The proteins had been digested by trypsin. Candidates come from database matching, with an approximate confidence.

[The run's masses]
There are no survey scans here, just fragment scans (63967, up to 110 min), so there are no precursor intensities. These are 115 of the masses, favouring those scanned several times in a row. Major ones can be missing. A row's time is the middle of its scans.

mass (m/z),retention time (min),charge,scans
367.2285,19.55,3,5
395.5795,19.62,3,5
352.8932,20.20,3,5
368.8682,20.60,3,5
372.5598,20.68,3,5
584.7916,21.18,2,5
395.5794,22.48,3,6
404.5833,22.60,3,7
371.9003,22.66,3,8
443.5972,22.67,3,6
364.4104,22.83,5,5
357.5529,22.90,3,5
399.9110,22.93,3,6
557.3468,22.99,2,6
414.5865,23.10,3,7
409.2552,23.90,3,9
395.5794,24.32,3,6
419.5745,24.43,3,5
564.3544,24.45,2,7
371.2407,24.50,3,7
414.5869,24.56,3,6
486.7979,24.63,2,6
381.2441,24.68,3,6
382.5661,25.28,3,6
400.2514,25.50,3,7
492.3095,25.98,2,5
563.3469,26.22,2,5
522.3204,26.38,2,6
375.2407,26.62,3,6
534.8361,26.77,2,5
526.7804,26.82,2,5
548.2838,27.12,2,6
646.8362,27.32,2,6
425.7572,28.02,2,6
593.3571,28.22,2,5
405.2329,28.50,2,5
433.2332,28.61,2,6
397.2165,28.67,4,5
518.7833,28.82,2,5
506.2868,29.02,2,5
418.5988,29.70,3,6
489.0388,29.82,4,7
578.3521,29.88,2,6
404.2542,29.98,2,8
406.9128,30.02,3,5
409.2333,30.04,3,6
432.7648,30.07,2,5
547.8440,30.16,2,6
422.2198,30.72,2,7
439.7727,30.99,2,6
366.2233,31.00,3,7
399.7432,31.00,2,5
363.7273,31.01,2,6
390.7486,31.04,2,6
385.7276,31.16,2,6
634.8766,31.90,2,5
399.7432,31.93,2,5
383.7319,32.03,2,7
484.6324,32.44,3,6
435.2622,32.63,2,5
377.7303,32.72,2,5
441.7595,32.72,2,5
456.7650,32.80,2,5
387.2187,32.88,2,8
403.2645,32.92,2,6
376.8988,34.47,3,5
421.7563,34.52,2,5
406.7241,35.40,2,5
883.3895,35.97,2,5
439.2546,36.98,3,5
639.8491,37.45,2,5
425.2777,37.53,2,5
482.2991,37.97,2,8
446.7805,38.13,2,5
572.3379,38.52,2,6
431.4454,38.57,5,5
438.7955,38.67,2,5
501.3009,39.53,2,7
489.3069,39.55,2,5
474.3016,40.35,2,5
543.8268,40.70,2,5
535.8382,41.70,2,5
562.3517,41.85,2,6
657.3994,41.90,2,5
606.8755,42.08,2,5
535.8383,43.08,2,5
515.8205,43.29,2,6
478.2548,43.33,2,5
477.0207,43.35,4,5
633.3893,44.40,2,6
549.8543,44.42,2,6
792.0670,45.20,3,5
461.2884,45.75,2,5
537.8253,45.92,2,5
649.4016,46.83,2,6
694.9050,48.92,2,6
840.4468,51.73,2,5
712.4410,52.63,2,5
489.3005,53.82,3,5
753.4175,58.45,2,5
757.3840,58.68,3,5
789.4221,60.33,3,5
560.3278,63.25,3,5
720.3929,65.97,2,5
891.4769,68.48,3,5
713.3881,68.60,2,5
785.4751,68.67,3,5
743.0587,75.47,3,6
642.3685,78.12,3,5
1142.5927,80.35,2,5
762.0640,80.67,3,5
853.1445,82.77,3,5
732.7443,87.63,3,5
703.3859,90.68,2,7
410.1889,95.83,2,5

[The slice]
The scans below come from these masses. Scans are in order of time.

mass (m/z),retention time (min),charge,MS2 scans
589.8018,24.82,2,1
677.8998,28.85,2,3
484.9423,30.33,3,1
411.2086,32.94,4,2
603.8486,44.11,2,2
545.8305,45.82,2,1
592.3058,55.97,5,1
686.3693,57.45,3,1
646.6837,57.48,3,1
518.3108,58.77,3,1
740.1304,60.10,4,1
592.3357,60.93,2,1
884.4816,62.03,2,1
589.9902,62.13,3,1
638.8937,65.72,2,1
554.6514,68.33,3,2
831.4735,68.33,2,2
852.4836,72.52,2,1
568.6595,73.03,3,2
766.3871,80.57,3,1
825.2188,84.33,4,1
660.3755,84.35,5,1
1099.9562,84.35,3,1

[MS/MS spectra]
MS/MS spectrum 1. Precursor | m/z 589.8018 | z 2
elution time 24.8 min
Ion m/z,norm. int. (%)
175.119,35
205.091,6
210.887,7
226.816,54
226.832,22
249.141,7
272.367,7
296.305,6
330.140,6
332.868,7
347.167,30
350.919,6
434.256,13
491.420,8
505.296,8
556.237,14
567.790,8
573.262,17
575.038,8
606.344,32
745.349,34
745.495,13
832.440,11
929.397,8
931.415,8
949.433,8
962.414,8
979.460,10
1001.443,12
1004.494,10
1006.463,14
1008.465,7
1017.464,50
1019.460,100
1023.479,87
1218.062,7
Ions assigned:
* 175.119 = y(1)
* 330.140 = y(3)-NH3
* 347.167 = y(3)
* 434.256 = b(1)
* 505.296 = b(2)
* 556.237 = y(5)-NH3
* 573.262 = y(5)
* 606.344 = b(3)
* 745.349 = y(7)
* 832.440 = b(5)
* 1004.494 = b(7)
Candidate: (+304.21)-EATPEGDR (strong)

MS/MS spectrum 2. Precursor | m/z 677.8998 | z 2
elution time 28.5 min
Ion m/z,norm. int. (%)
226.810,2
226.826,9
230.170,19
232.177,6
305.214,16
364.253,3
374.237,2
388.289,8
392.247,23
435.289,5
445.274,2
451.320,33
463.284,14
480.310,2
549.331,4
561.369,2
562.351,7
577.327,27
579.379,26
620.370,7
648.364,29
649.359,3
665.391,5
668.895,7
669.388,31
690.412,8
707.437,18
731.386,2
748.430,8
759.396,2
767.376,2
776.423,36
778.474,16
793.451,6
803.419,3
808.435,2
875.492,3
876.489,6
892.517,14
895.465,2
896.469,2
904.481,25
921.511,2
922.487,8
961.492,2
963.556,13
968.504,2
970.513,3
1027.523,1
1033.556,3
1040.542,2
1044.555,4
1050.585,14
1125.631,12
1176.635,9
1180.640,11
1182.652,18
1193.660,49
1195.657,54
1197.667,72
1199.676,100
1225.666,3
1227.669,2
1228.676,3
Ions assigned:
* 305.214 = whole tag
* 364.253 = a(1)
* 392.247 = b(1)
* 435.289 = a(2)
* 445.274 = b(2)-H2O
* 451.320 = y(1)
* 463.284 = b(2)
* 549.331 = a(3)
* 561.369 = y(2)-H2O
* 562.351 = y(2)-NH3
* 577.327 = b(3)
* 579.379 = y(2)
* 620.370 = a(4)
* 648.364 = b(4)
* 668.895 = parent-H2O(2+)
* 669.388 = parent-NH3(2+)
* 690.412 = y(3)-NH3
* 707.437 = y(3)
* 748.430 = a(5)
* 759.396 = b(5)-NH3
* 776.423 = b(5)
* 778.474 = y(4)
* 875.492 = y(5)-NH3
* 876.489 = a(6)
* 892.517 = y(5)
* 904.481 = b(6)
* 963.556 = y(6)
Candidate: (+304.21)-SANAQQK(+304.21) (very strong)

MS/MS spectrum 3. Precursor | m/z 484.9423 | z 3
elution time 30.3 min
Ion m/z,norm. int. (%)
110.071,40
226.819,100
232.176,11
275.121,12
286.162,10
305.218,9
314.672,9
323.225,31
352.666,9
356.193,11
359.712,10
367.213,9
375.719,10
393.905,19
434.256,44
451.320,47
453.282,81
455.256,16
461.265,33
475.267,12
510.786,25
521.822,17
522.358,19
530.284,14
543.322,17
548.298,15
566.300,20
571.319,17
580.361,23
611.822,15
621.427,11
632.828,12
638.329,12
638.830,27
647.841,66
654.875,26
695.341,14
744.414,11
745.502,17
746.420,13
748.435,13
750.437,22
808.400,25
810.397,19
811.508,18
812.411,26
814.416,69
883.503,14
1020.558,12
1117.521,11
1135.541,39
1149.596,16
Ions assigned:
* 110.071 = imm H
* 451.320 = y(1)
* 522.358 = y(2)
* 530.284 = b(2)-H2O
* 548.298 = b(2)
* 621.427 = y(3)
* 695.341 = b(3)
Candidate: (+304.21)-NEM(+15.99)HVAK(+304.21) (strong)

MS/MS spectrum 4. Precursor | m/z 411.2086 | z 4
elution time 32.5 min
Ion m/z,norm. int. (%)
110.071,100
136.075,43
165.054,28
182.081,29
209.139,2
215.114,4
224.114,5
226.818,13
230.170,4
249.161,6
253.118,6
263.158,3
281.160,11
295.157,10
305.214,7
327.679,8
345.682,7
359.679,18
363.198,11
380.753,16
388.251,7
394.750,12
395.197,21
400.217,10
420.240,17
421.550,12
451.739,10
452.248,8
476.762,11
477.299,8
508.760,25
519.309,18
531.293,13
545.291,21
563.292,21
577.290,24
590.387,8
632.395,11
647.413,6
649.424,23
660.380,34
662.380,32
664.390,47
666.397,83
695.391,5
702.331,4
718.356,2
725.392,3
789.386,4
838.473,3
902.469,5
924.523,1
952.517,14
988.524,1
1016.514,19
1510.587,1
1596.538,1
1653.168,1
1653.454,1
Ions assigned:
* 110.071 = imm H
* 136.075 = imm Y
* 182.081 = y(1)
* 253.118 = y(2)
* 295.157 = b(2)(2+)
* 305.214 = whole tag
* 359.679 = b(3)(2+)
* 395.197 = b(4)(2+)
* 451.739 = b(5)(2+)
* 452.248 = b(1)
* 508.760 = b(6)(2+)
* 577.290 = b(7)(2+)
* 718.356 = b(3)
* 725.392 = b(4)-CH4SO
* 789.386 = b(4)
* 838.473 = b(5)-CH4SO
* 902.469 = b(5)
* 952.517 = b(6)-CH4SO
* 988.524 = a(6)
* 1016.514 = b(6)
Candidate: (+304.21)-M(+15.99)HEALNHHVAY (very strong)

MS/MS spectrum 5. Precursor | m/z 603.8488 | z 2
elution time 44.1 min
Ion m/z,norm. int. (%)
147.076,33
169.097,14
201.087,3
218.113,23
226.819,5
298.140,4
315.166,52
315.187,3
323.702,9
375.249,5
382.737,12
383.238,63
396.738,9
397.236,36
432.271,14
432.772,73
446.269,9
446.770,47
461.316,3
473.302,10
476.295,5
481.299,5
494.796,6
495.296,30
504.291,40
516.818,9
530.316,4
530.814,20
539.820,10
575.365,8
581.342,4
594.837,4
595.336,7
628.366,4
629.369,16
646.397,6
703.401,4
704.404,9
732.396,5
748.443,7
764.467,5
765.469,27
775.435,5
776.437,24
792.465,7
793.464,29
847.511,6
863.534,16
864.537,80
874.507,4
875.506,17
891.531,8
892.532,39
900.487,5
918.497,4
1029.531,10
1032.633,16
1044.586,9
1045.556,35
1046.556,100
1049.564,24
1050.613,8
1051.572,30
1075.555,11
Ions assigned:
* 147.076 = y(1)
* 201.087 = y(2)-NH3
* 218.113 = y(2)
* 298.140 = y(3)-NH3
* 315.166 = y(3)
* 397.236 = b(4)(2+)
* 446.770 = b(5)(2+)
* 461.316 = b(1)
* 495.296 = b(6)(2+)
* 530.814 = b(7)(2+)
* 595.336 = parent-NH3(2+)
* 629.369 = b(3)-NH3
* 646.397 = b(3)
* 765.469 = a(4)
* 776.437 = b(4)-NH3
* 793.464 = b(4)
* 864.537 = a(5)
* 875.506 = b(5)-NH3
* 892.532 = b(5)
Candidate: (+304.21)-RANFVPAQ (very strong)

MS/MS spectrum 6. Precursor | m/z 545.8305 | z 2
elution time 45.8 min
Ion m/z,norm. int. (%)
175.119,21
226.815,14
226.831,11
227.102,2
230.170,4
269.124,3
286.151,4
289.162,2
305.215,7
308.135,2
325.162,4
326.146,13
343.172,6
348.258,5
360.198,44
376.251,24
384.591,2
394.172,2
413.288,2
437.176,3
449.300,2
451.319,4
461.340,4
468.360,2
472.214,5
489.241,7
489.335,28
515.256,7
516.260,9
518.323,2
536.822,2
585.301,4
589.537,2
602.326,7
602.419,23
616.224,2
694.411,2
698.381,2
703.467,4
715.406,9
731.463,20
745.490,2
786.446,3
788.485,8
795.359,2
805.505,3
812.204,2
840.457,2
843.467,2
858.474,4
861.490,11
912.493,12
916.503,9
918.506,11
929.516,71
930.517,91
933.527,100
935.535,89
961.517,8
Ions assigned:
* 175.119 = y(1)
* 286.151 = y(2)-NH3
* 305.215 = whole tag
* 343.172 = y(3)-NH3
* 348.258 = a(1)
* 360.198 = y(3)
* 376.251 = b(1)
* 461.340 = a(2)
* 472.214 = y(4)-NH3
* 489.241 = y(4)
* 489.335 = b(2)
* 536.822 = parent-H2O(2+)
* 585.301 = y(5)-NH3
* 602.326 = y(5)
* 602.419 = b(3)
* 698.381 = y(6)-NH3
* 703.467 = a(4)
* 715.406 = y(6)
* 731.463 = b(4)
* 788.485 = b(5)
Candidate: (+304.21)-AILEGQR (strong)

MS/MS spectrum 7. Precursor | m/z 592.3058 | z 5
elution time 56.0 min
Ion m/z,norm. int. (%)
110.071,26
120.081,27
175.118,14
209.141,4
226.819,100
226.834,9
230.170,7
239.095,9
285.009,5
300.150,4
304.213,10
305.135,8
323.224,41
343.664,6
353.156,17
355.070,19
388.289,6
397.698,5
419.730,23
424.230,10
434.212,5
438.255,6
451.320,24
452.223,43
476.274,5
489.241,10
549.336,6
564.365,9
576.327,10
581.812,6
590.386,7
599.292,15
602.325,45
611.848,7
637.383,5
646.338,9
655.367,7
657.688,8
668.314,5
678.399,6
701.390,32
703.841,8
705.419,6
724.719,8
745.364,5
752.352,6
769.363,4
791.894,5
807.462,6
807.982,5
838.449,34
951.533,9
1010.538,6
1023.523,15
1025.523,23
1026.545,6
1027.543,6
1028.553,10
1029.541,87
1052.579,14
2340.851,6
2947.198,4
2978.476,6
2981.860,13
Ions assigned:
* 110.071 = imm H
* 120.081 = imm F
* 175.118 = y(1)
* 419.730 = y(7)(2+)
* 476.274 = y(8)(2+)
* 489.241 = y(4)
* 576.327 = y(10)(2+)
* 581.812 = b(8)(2+)
* 599.292 = y(16)(3+)
* 602.325 = y(5)
* 611.848 = y(11)(2+)
* 646.338 = b(9)(2+)
* 655.367 = y(12)(2+)
* 701.390 = y(6)
* 703.841 = b(10)(2+)
* 752.352 = b(11)-NH3(2+)
* 838.449 = y(7)
* 951.533 = y(8)
* 1052.579 = y(9)
Candidate: (+304.21)-HSQVFSTAEDNQSAVTIHVLQGER (very strong)

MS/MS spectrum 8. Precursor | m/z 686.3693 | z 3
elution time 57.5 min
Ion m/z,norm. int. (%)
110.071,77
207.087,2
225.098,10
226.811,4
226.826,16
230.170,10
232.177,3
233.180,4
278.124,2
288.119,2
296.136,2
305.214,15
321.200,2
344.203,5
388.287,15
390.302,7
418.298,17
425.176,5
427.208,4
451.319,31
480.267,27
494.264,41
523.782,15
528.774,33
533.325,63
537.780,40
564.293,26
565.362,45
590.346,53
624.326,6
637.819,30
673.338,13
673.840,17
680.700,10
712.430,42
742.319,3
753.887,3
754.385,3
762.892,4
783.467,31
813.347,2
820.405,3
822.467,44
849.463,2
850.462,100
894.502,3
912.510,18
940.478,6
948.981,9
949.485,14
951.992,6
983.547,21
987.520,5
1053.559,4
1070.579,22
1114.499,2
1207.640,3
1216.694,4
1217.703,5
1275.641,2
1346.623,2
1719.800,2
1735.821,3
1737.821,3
Ions assigned:
* 110.071 = imm H
* 207.087 = internal HS-H2O
* 225.098 = internal HS
* 278.124 = internal HSA-H2O
* 288.119 = internal SAE
* 296.136 = internal HSA
* 305.214 = whole tag
* 390.302 = a(1)
* 418.298 = b(1)
* 425.176 = internal HSAE
* 451.319 = y(1)
* 494.264 = b(6)(2+)
* 528.774 = b(7)-H2O(2+)
* 533.325 = b(2)
* 537.780 = b(7)(2+)
* 564.293 = b(8)-H2O(2+)
* 565.362 = y(2)
* 590.346 = b(3)
* 637.819 = b(9)(2+)
* 673.338 = b(10)(2+)
* 673.840 = b(10)(2+) M+1
* 680.700 = parent-NH3(3+)
* 712.430 = y(3)
* 753.887 = y(11)-H2O(2+)
* 754.385 = y(11)-NH3(2+)
* 762.892 = y(11)(2+)
* 783.467 = y(4)
* 820.405 = y(12)(2+)
* 822.467 = a(5)
* 850.462 = b(5)
* 894.502 = y(5)-H2O
* 912.510 = y(5)
* 983.547 = y(6)
* 987.520 = b(6)
* 1053.559 = y(7)-NH3
* 1070.579 = y(7)
* 1207.640 = y(8)
Candidate: (+304.21)-IDGPYHSAEAFNK(+304.21) (very strong)

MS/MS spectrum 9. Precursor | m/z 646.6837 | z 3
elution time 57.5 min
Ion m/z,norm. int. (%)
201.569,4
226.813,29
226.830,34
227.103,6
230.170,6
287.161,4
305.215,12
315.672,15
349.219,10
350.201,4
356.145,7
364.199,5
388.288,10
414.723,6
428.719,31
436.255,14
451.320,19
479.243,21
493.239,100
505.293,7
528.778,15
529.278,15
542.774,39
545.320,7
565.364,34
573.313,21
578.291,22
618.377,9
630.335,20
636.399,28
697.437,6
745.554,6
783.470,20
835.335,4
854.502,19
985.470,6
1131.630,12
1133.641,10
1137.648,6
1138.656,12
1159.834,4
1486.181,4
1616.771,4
Ions assigned:
* 227.103 = internal PQ(+0.98)
* 287.161 = b(2)(2+)
* 305.215 = whole tag
* 315.672 = b(3)(2+)
* 356.145 = internal PQ(+0.98)E
* 364.199 = b(4)(2+)
* 428.719 = b(5)(2+)
* 436.255 = b(1)
* 451.320 = y(1)
* 493.239 = b(6)(2+)
* 542.774 = b(7)(2+)
* 545.320 = a(2)
* 565.364 = y(2)
* 573.313 = b(2)
* 578.291 = b(8)(2+)
* 630.335 = b(3)
* 636.399 = y(3)
* 783.470 = y(4)
* 854.502 = y(5)
* 985.470 = b(6)
Candidate: (+304.21)-MHGPQ(+0.98)EVAFANK(+304.21) (very strong)

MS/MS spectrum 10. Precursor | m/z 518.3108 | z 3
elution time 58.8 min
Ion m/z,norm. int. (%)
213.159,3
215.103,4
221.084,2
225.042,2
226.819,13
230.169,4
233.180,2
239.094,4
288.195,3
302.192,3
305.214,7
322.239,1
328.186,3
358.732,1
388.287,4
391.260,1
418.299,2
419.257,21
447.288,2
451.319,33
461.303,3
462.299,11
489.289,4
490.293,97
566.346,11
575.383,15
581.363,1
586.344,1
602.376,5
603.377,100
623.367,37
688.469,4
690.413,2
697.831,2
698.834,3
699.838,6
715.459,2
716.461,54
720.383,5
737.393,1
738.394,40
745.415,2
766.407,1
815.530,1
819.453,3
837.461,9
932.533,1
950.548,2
Ions assigned:
* 213.159 = internal LV
* 215.103 = internal VD
* 305.214 = whole tag
* 328.186 = internal LVD
* 391.260 = a(1)
* 419.257 = b(1)
* 451.319 = y(1)
* 462.299 = a(2)
* 490.293 = b(2)
* 566.346 = y(2)
* 575.383 = a(3)
* 603.377 = b(3)
* 623.367 = y(3)
* 688.469 = a(4)
* 716.461 = b(4)
* 720.383 = y(4)-H2O
* 738.394 = y(4)
* 815.530 = b(5)
* 819.453 = y(5)-H2O
* 837.461 = y(5)
* 932.533 = y(6)-H2O
* 950.548 = y(6)
Candidate: (+304.21)-NAILVDGDK(+304.21) (very strong)

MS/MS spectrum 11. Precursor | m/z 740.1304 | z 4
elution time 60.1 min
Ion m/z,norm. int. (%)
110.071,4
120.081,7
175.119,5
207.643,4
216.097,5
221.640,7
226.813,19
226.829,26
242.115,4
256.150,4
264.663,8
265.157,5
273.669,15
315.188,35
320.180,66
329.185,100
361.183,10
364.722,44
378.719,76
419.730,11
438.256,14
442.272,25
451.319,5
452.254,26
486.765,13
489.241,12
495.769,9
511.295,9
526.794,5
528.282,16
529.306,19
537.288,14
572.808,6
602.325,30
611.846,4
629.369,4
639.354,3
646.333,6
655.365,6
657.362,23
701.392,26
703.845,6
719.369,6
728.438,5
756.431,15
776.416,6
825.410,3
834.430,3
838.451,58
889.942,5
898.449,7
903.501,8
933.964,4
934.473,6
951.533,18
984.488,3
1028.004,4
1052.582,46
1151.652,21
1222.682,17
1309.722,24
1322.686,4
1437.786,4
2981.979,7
The same neutral mass as scan 7, at another charge, but 4 min later. The peaks in common include scan 7's y(5), y(6), y(7), y(7)(2+), y(8), y(9), y(11)(2+) and y(12)(2+).
Ions assigned:
* 110.071 = imm H
* 120.081 = imm F
* 175.119 = y(1)
* 216.097 = internal SQ
* 221.640 = b(1)(2+)
* 256.150 = b(2)-H2O(2+)
* 265.157 = b(2)(2+)
* 320.180 = b(3)-H2O(2+)
* 329.185 = b(3)(2+)
* 361.183 = y(3)
* 378.719 = b(4)(2+)
* 419.730 = y(7)(2+)
* 442.272 = b(1)
* 452.254 = b(5)(2+)
* 486.765 = b(6)-H2O(2+)
* 489.241 = y(4)
* 495.769 = b(6)(2+)
* 511.295 = b(2)-H2O
* 526.794 = y(9)(2+)
* 529.306 = b(2)
* 537.288 = b(7)-H2O(2+)
* 572.808 = b(8)-H2O(2+)
* 602.325 = y(5)
* 611.846 = y(11)(2+)
* 629.369 = a(3)
* 639.354 = b(3)-H2O
* 646.333 = b(9)(2+)
* 655.365 = y(12)(2+)
* 657.362 = b(3)
* 701.392 = y(6)
* 703.845 = b(10)(2+)
* 728.438 = a(4)
* 756.431 = b(4)
* 776.416 = y(14)(2+)
* 825.410 = y(15)-NH3(2+)
* 838.451 = y(7)
* 889.942 = y(16)-NH3(2+)
* 898.449 = y(16)(2+)
* 903.501 = b(5)
* 933.964 = y(17)(2+)
* 934.473 = y(17)(2+) M+1
* 951.533 = y(8)
* 984.488 = y(18)(2+)
* 1028.004 = y(19)(2+)
* 1052.582 = y(9)
* 1151.652 = y(10)
* 1222.682 = y(11)
* 1309.722 = y(12)
* 1437.786 = y(13)
Candidate: (+304.21)-HSQVFSTAEDNQSAVTIHVLQGER (very strong)

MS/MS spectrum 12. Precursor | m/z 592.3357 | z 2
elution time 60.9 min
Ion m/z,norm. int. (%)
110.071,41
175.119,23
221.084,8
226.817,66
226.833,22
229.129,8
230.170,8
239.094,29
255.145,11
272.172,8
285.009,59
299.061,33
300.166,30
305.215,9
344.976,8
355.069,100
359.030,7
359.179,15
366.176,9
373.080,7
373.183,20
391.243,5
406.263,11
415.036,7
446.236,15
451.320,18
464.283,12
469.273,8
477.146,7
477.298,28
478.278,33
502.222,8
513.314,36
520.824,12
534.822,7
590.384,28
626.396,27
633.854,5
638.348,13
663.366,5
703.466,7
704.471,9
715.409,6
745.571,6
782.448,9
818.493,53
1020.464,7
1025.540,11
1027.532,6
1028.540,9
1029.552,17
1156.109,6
Ions assigned: -
Candidate: unassigned

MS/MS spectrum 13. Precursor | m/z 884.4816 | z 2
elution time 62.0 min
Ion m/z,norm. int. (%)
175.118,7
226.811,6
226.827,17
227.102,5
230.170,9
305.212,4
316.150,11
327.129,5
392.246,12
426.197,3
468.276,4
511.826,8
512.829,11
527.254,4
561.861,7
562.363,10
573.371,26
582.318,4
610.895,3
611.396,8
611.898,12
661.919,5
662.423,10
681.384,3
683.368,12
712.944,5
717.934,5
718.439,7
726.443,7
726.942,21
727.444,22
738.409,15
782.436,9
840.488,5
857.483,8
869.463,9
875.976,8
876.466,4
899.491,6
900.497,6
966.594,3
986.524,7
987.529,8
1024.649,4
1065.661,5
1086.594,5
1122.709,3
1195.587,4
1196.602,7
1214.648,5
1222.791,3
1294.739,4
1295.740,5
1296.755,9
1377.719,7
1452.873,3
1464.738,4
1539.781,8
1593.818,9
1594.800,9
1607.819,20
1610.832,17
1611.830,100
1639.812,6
Ions assigned:
* 175.118 = y(1)
* 305.212 = whole tag
* 392.246 = b(1)
* 573.371 = y(5)
* 683.368 = b(3)
* 782.436 = b(4)
* 869.463 = b(5)
* 875.976 = parent-NH3(2+)
* 899.491 = y(8)
* 900.497 = y(8) M+1
* 986.524 = y(9)
* 1195.587 = b(8)
Candidate: (+304.21)-SYQVSPNDVVSIR (very strong)

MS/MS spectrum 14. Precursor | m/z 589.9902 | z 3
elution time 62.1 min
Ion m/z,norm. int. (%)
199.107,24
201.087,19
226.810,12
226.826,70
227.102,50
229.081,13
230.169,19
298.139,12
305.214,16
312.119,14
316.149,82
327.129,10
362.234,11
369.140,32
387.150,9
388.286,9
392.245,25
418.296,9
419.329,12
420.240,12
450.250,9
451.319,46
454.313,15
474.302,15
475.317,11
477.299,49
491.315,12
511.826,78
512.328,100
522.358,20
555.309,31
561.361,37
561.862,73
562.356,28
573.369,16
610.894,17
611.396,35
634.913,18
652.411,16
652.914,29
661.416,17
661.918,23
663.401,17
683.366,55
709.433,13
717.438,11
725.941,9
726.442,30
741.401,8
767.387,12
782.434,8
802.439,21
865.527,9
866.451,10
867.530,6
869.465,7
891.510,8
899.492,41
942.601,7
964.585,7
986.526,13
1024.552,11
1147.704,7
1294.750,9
The same neutral mass as scan 13, in a different charge state and at about the same time. Shared peaks include scan 13's b(1), b(3), b(4), b(5), y(5), y(8) and y(9).
Ions assigned:
* 305.214 = whole tag
* 392.245 = b(1)
* 450.250 = y(8)(2+)
* 474.302 = y(4)
* 555.309 = b(2)
* 573.369 = y(5)
* 683.366 = b(3)
* 782.434 = b(4)
* 802.439 = y(7)
* 869.465 = b(5)
* 899.492 = y(8)
* 986.526 = y(9)
Candidate: (+304.21)-SYQVSPNDVVSIR (very strong)

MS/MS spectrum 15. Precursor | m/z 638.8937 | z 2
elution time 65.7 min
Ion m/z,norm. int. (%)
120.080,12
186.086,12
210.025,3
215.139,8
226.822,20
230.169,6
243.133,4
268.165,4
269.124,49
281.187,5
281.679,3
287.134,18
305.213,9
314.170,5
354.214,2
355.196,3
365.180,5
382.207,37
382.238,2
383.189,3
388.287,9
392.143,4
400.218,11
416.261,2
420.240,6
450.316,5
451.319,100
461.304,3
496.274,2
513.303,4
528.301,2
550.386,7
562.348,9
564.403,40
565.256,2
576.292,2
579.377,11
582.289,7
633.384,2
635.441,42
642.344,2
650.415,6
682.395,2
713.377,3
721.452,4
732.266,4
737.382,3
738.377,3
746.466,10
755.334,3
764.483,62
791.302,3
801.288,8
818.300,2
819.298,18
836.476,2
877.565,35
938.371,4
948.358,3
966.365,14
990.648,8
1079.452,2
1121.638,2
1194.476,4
Ions assigned:
* 186.086 = b(2)
* 215.139 = internal TL
* 243.133 = internal IE
* 269.124 = b(3)-H2O
* 287.134 = b(3)
* 305.213 = whole tag
* 314.170 = internal IEA
* 382.207 = b(4)-H2O
* 383.189 = b(4)-NH3
* 400.218 = b(4)
* 451.319 = y(1)
* 496.274 = b(5)-NH3
* 513.303 = b(5)
* 564.403 = y(2)
* 635.441 = y(3)
* 642.344 = b(6)
* 713.377 = b(7)
* 746.466 = y(4)-H2O
* 764.483 = y(4)
* 877.565 = y(5)
* 990.648 = y(6)
Candidate: NATLIEAIK(+304.21) (very strong)

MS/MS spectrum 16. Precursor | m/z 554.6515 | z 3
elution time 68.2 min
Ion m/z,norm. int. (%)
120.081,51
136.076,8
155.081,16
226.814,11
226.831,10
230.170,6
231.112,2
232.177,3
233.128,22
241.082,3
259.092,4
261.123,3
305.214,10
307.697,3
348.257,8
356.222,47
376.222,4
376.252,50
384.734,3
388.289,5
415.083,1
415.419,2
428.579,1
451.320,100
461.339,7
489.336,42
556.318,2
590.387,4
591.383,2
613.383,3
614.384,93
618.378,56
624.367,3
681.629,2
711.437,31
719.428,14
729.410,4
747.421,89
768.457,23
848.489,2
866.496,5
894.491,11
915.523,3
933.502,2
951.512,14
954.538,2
Ions assigned:
* 120.081 = imm F
* 136.076 = imm Y
* 155.081 = internal GP
* 233.128 = internal PY-CO
* 241.082 = internal EE-H2O
* 259.092 = internal EE
* 261.123 = internal PY
* 305.214 = whole tag
* 307.697 = y(2)(2+)
* 348.257 = a(1)
* 356.222 = y(3)(2+)
* 376.222 = y(4)-NH3(2+)
* 376.252 = b(1)
* 384.734 = y(4)(2+)
* 451.320 = y(1)
* 461.339 = a(2)
* 489.336 = b(2)
* 590.387 = a(3)
* 614.384 = y(2)
* 618.378 = b(3)
* 711.437 = y(3)
* 719.428 = a(4)
* 729.410 = b(4)-H2O
* 747.421 = b(4)
* 768.457 = y(4)
* 866.496 = a(5)
* 894.491 = b(5)
* 915.523 = y(5)
* 933.502 = b(6)-H2O
* 951.512 = b(6)
Candidate: (+304.21)-AIEEFGPYK(+304.21) (very strong)

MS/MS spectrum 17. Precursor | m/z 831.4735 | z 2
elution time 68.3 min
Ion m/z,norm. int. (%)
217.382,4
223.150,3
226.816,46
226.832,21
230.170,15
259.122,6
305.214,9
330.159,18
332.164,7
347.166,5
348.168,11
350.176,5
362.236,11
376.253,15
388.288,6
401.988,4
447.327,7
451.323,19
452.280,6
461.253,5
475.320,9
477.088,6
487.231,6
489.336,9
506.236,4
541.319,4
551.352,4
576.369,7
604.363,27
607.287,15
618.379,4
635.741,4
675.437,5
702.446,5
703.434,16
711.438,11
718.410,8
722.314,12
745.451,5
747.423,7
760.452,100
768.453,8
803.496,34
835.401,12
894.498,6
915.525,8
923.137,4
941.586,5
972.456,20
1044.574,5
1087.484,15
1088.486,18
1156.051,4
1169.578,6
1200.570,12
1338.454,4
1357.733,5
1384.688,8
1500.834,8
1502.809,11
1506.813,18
Same neutral mass as scan 16, in a different charge state and at about the same time. Shared peaks include that scan's b(2), b(3), b(4), b(5), y(1), y(3), y(4) and y(5).
Ions assigned:
* 305.214 = whole tag
* 376.253 = b(1)
* 451.323 = y(1)
* 489.336 = b(2)
* 618.379 = b(3)
* 711.438 = y(3)
* 747.423 = b(4)
* 768.453 = y(4)
* 894.498 = b(5)
* 915.525 = y(5)
* 1044.574 = y(6)
Candidate: (+304.21)-AIEEFGPYK(+304.21) (strong)

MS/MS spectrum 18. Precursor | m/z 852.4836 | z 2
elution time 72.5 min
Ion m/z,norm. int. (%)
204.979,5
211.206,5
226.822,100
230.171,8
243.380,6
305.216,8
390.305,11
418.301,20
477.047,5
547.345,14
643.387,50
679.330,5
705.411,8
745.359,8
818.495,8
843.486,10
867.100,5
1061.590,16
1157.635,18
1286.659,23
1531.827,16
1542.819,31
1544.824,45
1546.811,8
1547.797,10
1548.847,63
Ions assigned:
* 305.216 = whole tag
* 390.305 = a(1)
* 418.301 = b(1)
* 547.345 = b(2)
* 643.387 = y(6)
* 705.411 = b(4)
* 818.495 = b(5)
* 843.486 = parent-H2O(2+)
* 1061.590 = b(7)
* 1157.635 = y(11)
* 1286.659 = y(12)
Candidate: (+304.21)-IEASLQDVGAQIR (strong)

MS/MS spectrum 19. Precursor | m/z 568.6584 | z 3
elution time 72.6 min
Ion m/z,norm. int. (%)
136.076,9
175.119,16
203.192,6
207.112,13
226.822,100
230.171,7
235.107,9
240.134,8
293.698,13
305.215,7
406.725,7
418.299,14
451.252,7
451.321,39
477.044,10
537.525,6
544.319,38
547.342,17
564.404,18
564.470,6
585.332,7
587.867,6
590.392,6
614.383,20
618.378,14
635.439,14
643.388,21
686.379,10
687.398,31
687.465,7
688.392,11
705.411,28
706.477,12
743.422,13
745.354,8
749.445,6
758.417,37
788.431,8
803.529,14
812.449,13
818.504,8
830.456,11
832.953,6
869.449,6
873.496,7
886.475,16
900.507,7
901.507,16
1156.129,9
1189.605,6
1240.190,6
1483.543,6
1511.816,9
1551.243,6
The same neutral mass as scan 18, at another charge and at about the same time. The peaks in common include scan 18's b(1), b(2), b(4) and y(6).
Ions assigned:
* 175.119 = y(1)
* 305.215 = whole tag
* 418.299 = b(1)
* 544.319 = y(5)
* 547.342 = b(2)
* 618.378 = b(3)
* 643.388 = y(6)
* 687.398 = b(4)-H2O
* 705.411 = b(4)
* 758.417 = y(7)
* 869.449 = y(8)-NH3
* 886.475 = y(8)
Candidate: (+304.21)-IEASLQDVGAQIR (very strong)

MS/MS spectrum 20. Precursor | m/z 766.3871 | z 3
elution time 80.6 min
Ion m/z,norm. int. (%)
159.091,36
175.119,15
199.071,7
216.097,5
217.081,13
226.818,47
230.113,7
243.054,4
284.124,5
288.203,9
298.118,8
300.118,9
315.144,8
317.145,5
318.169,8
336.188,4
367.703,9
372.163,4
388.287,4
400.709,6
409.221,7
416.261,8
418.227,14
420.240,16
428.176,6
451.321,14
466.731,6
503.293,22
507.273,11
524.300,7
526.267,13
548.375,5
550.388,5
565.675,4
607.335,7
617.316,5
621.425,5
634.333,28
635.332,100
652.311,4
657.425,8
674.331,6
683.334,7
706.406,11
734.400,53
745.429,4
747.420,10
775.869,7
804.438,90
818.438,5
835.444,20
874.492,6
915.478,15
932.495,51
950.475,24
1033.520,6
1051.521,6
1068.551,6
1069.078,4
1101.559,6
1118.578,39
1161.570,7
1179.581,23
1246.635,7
Ions assigned:
* 159.091 = imm W
* 175.119 = y(1)
* 199.071 = internal TD-H2O
* 216.097 = internal SQ
* 217.081 = internal TD
* 230.113 = internal TQ
* 288.203 = y(2)
* 315.144 = internal QW
* 416.261 = y(3)
* 420.240 = b(1)
* 503.293 = y(4)
* 507.273 = b(2)
* 607.335 = a(3)
* 617.316 = b(3)-H2O
* 634.333 = y(5)
* 635.332 = b(3)
* 706.406 = a(4)
* 734.400 = b(4)
* 747.420 = y(6)
* 804.438 = y(7)
* 835.444 = b(5)
* 915.478 = y(8)-NH3
* 932.495 = y(8)
* 950.475 = b(6)
* 1033.520 = b(7)-H2O
* 1051.521 = b(7)
* 1101.559 = y(9)-NH3
* 1118.578 = y(9)
* 1161.570 = b(8)-H2O
* 1179.581 = b(8)
* 1246.635 = y(10)
Candidate: (+304.21)-DSQVTDTQWQGLMSQLR (very strong)

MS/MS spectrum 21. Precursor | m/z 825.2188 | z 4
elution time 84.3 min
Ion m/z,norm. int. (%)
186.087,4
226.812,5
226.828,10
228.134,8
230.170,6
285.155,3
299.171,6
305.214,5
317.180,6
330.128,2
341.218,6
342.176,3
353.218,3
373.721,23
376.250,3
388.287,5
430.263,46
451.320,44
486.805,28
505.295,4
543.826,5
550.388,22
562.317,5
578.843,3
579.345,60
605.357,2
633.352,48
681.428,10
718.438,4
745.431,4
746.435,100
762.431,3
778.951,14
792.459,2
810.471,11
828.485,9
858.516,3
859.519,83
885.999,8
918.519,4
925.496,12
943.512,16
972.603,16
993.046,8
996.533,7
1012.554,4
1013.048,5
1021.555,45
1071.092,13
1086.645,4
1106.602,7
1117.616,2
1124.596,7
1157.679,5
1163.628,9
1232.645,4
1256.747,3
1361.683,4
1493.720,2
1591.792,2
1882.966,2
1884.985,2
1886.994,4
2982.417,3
Ions assigned:
* 186.087 = internal NA
* 228.134 = internal IN
* 285.155 = internal NAV
* 299.171 = internal INA
* 305.214 = whole tag
* 330.128 = internal VDD
* 341.218 = y(3)(2+)
* 342.176 = internal NAVG
* 376.250 = b(1)
* 451.320 = y(1)
* 505.295 = b(2)
* 550.388 = y(2)
* 562.317 = b(3)
* 605.357 = a(4)
* 633.352 = b(4)
* 681.428 = y(3)
* 718.438 = a(5)
* 746.435 = b(5)
* 762.431 = internal DDVK(+304.21)
* 778.951 = y(8)(2+)
* 792.459 = y(4)-H2O
* 810.471 = y(4)
* 828.485 = y(9)(2+)
* 859.519 = b(6)
* 885.999 = y(10)(2+)
* 925.496 = y(5)
* 943.512 = y(11)(2+)
* 972.603 = b(7)
* 993.046 = y(12)(2+)
* 996.533 = y(6)
* 1012.554 = y(13)-H2O(2+)
* 1013.048 = y(13)-NH3(2+)
* 1021.555 = y(13)(2+)
* 1071.092 = y(14)(2+)
* 1086.645 = b(8)
* 1106.602 = y(15)(2+)
* 1124.596 = y(7)
* 1157.679 = b(9)
* 1163.628 = y(16)(2+)
* 1256.747 = b(10)
Candidate: (+304.21)-AEGALLINAVGVDDVK(+304.21)QADEMVK(+304.21) (very strong)

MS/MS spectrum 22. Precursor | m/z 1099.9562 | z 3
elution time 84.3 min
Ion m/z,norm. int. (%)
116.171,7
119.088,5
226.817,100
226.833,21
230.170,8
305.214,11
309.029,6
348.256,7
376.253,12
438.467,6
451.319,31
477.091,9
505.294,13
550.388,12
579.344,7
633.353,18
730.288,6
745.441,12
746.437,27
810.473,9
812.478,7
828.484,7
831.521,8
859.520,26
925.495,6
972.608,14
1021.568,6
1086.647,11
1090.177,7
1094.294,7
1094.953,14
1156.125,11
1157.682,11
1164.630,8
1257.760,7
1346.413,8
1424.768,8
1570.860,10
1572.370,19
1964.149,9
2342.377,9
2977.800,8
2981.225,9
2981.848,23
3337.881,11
Same neutral mass as scan 21, at another charge and at about the same time. Recurring here: that scan's b(8), b(9), y(1), y(2), y(4), y(5), y(9)(2+) and y(13)(2+).
Ions assigned:
* 305.214 = whole tag
* 348.256 = a(1)
* 376.253 = b(1)
* 451.319 = y(1)
* 505.294 = b(2)
* 550.388 = y(2)
* 633.353 = b(4)
* 746.437 = b(5)
* 810.473 = y(4)
* 828.484 = y(9)(2+)
* 831.521 = a(6)
* 859.520 = b(6)
* 925.495 = y(5)
* 972.608 = b(7)
* 1021.568 = y(13)(2+)
* 1086.647 = b(8)
* 1157.682 = b(9)
Candidate: (+304.21)-AEGALLINAVGVDDVK(+304.21)QADEMVK(+304.21) (very strong)

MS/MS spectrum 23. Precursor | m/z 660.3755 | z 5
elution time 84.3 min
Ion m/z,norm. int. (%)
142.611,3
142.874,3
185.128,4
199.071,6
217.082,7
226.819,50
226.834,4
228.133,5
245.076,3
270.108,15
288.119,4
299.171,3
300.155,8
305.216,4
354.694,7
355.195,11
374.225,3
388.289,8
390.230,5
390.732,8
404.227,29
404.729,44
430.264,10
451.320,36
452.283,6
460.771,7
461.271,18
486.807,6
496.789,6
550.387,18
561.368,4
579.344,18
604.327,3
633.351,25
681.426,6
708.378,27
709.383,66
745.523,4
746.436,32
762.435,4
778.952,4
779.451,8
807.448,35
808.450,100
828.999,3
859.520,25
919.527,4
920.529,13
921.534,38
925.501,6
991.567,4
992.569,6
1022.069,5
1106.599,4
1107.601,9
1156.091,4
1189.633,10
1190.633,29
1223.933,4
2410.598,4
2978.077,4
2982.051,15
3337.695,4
The same neutral mass as scan 21, in a different charge state and at about the same time. The peaks in common include that scan's b(5), b(6), y(1), y(2), y(3), y(5), y(8)(2+) and y(15)(2+).
Ions assigned:
* 305.216 = whole tag
* 451.320 = y(1)
* 550.387 = y(2)
* 633.351 = b(4)
* 681.426 = y(3)
* 746.436 = b(5)
* 778.952 = y(8)(2+)
* 779.451 = y(8)(2+) M+1
* 859.520 = b(6)
* 925.501 = y(5)
* 1106.599 = y(15)(2+)
Candidate: (+304.21)-AEGALLINAVGVDDVK(+304.21)QADEMVK(+304.21) (strong)

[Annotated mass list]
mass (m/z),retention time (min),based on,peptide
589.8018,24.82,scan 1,(+304.21)-EATPEGDR
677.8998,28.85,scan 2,(+304.21)-SANAQQK(+304.21)
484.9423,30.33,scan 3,(+304.21)-NEM(+15.99)HVAK(+304.21)
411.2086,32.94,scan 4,(+304.21)-M(+15.99)HEALNHHVAY
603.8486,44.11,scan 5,(+304.21)-RANFVPAQ
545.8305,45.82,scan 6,(+304.21)-AILEGQR
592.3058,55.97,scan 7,(+304.21)-HSQVFSTAEDNQSAVTIHVLQGER
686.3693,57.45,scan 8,(+304.21)-IDGPYHSAEAFNK(+304.21)
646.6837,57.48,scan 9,(+304.21)-MHGPQ(+0.98)EVAFANK(+304.21)
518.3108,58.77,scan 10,(+304.21)-NAILVDGDK(+304.21)
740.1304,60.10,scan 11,(+304.21)-HSQVFSTAEDNQSAVTIHVLQGER
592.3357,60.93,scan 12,unlabelled
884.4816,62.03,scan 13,(+304.21)-SYQVSPNDVVSIR
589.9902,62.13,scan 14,(+304.21)-SYQVSPNDVVSIR
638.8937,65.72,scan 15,NATLIEAIK(+304.21)
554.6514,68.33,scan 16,(+304.21)-AIEEFGPYK(+304.21)
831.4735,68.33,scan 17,(+304.21)-AIEEFGPYK(+304.21)
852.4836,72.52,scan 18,(+304.21)-IEASLQDVGAQIR
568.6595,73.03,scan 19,(+304.21)-IEASLQDVGAQIR
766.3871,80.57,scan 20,(+304.21)-DSQVTDTQWQGLMSQLR
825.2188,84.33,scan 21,(+304.21)-AEGALLINAVGVDDVK(+304.21)QADEMVK(+304.21)
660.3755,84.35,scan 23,(+304.21)-AEGALLINAVGVDDVK(+304.21)QADEMVK(+304.21)
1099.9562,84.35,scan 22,(+304.21)-AEGALLINAVGVDDVK(+304.21)QADEMVK(+304.21)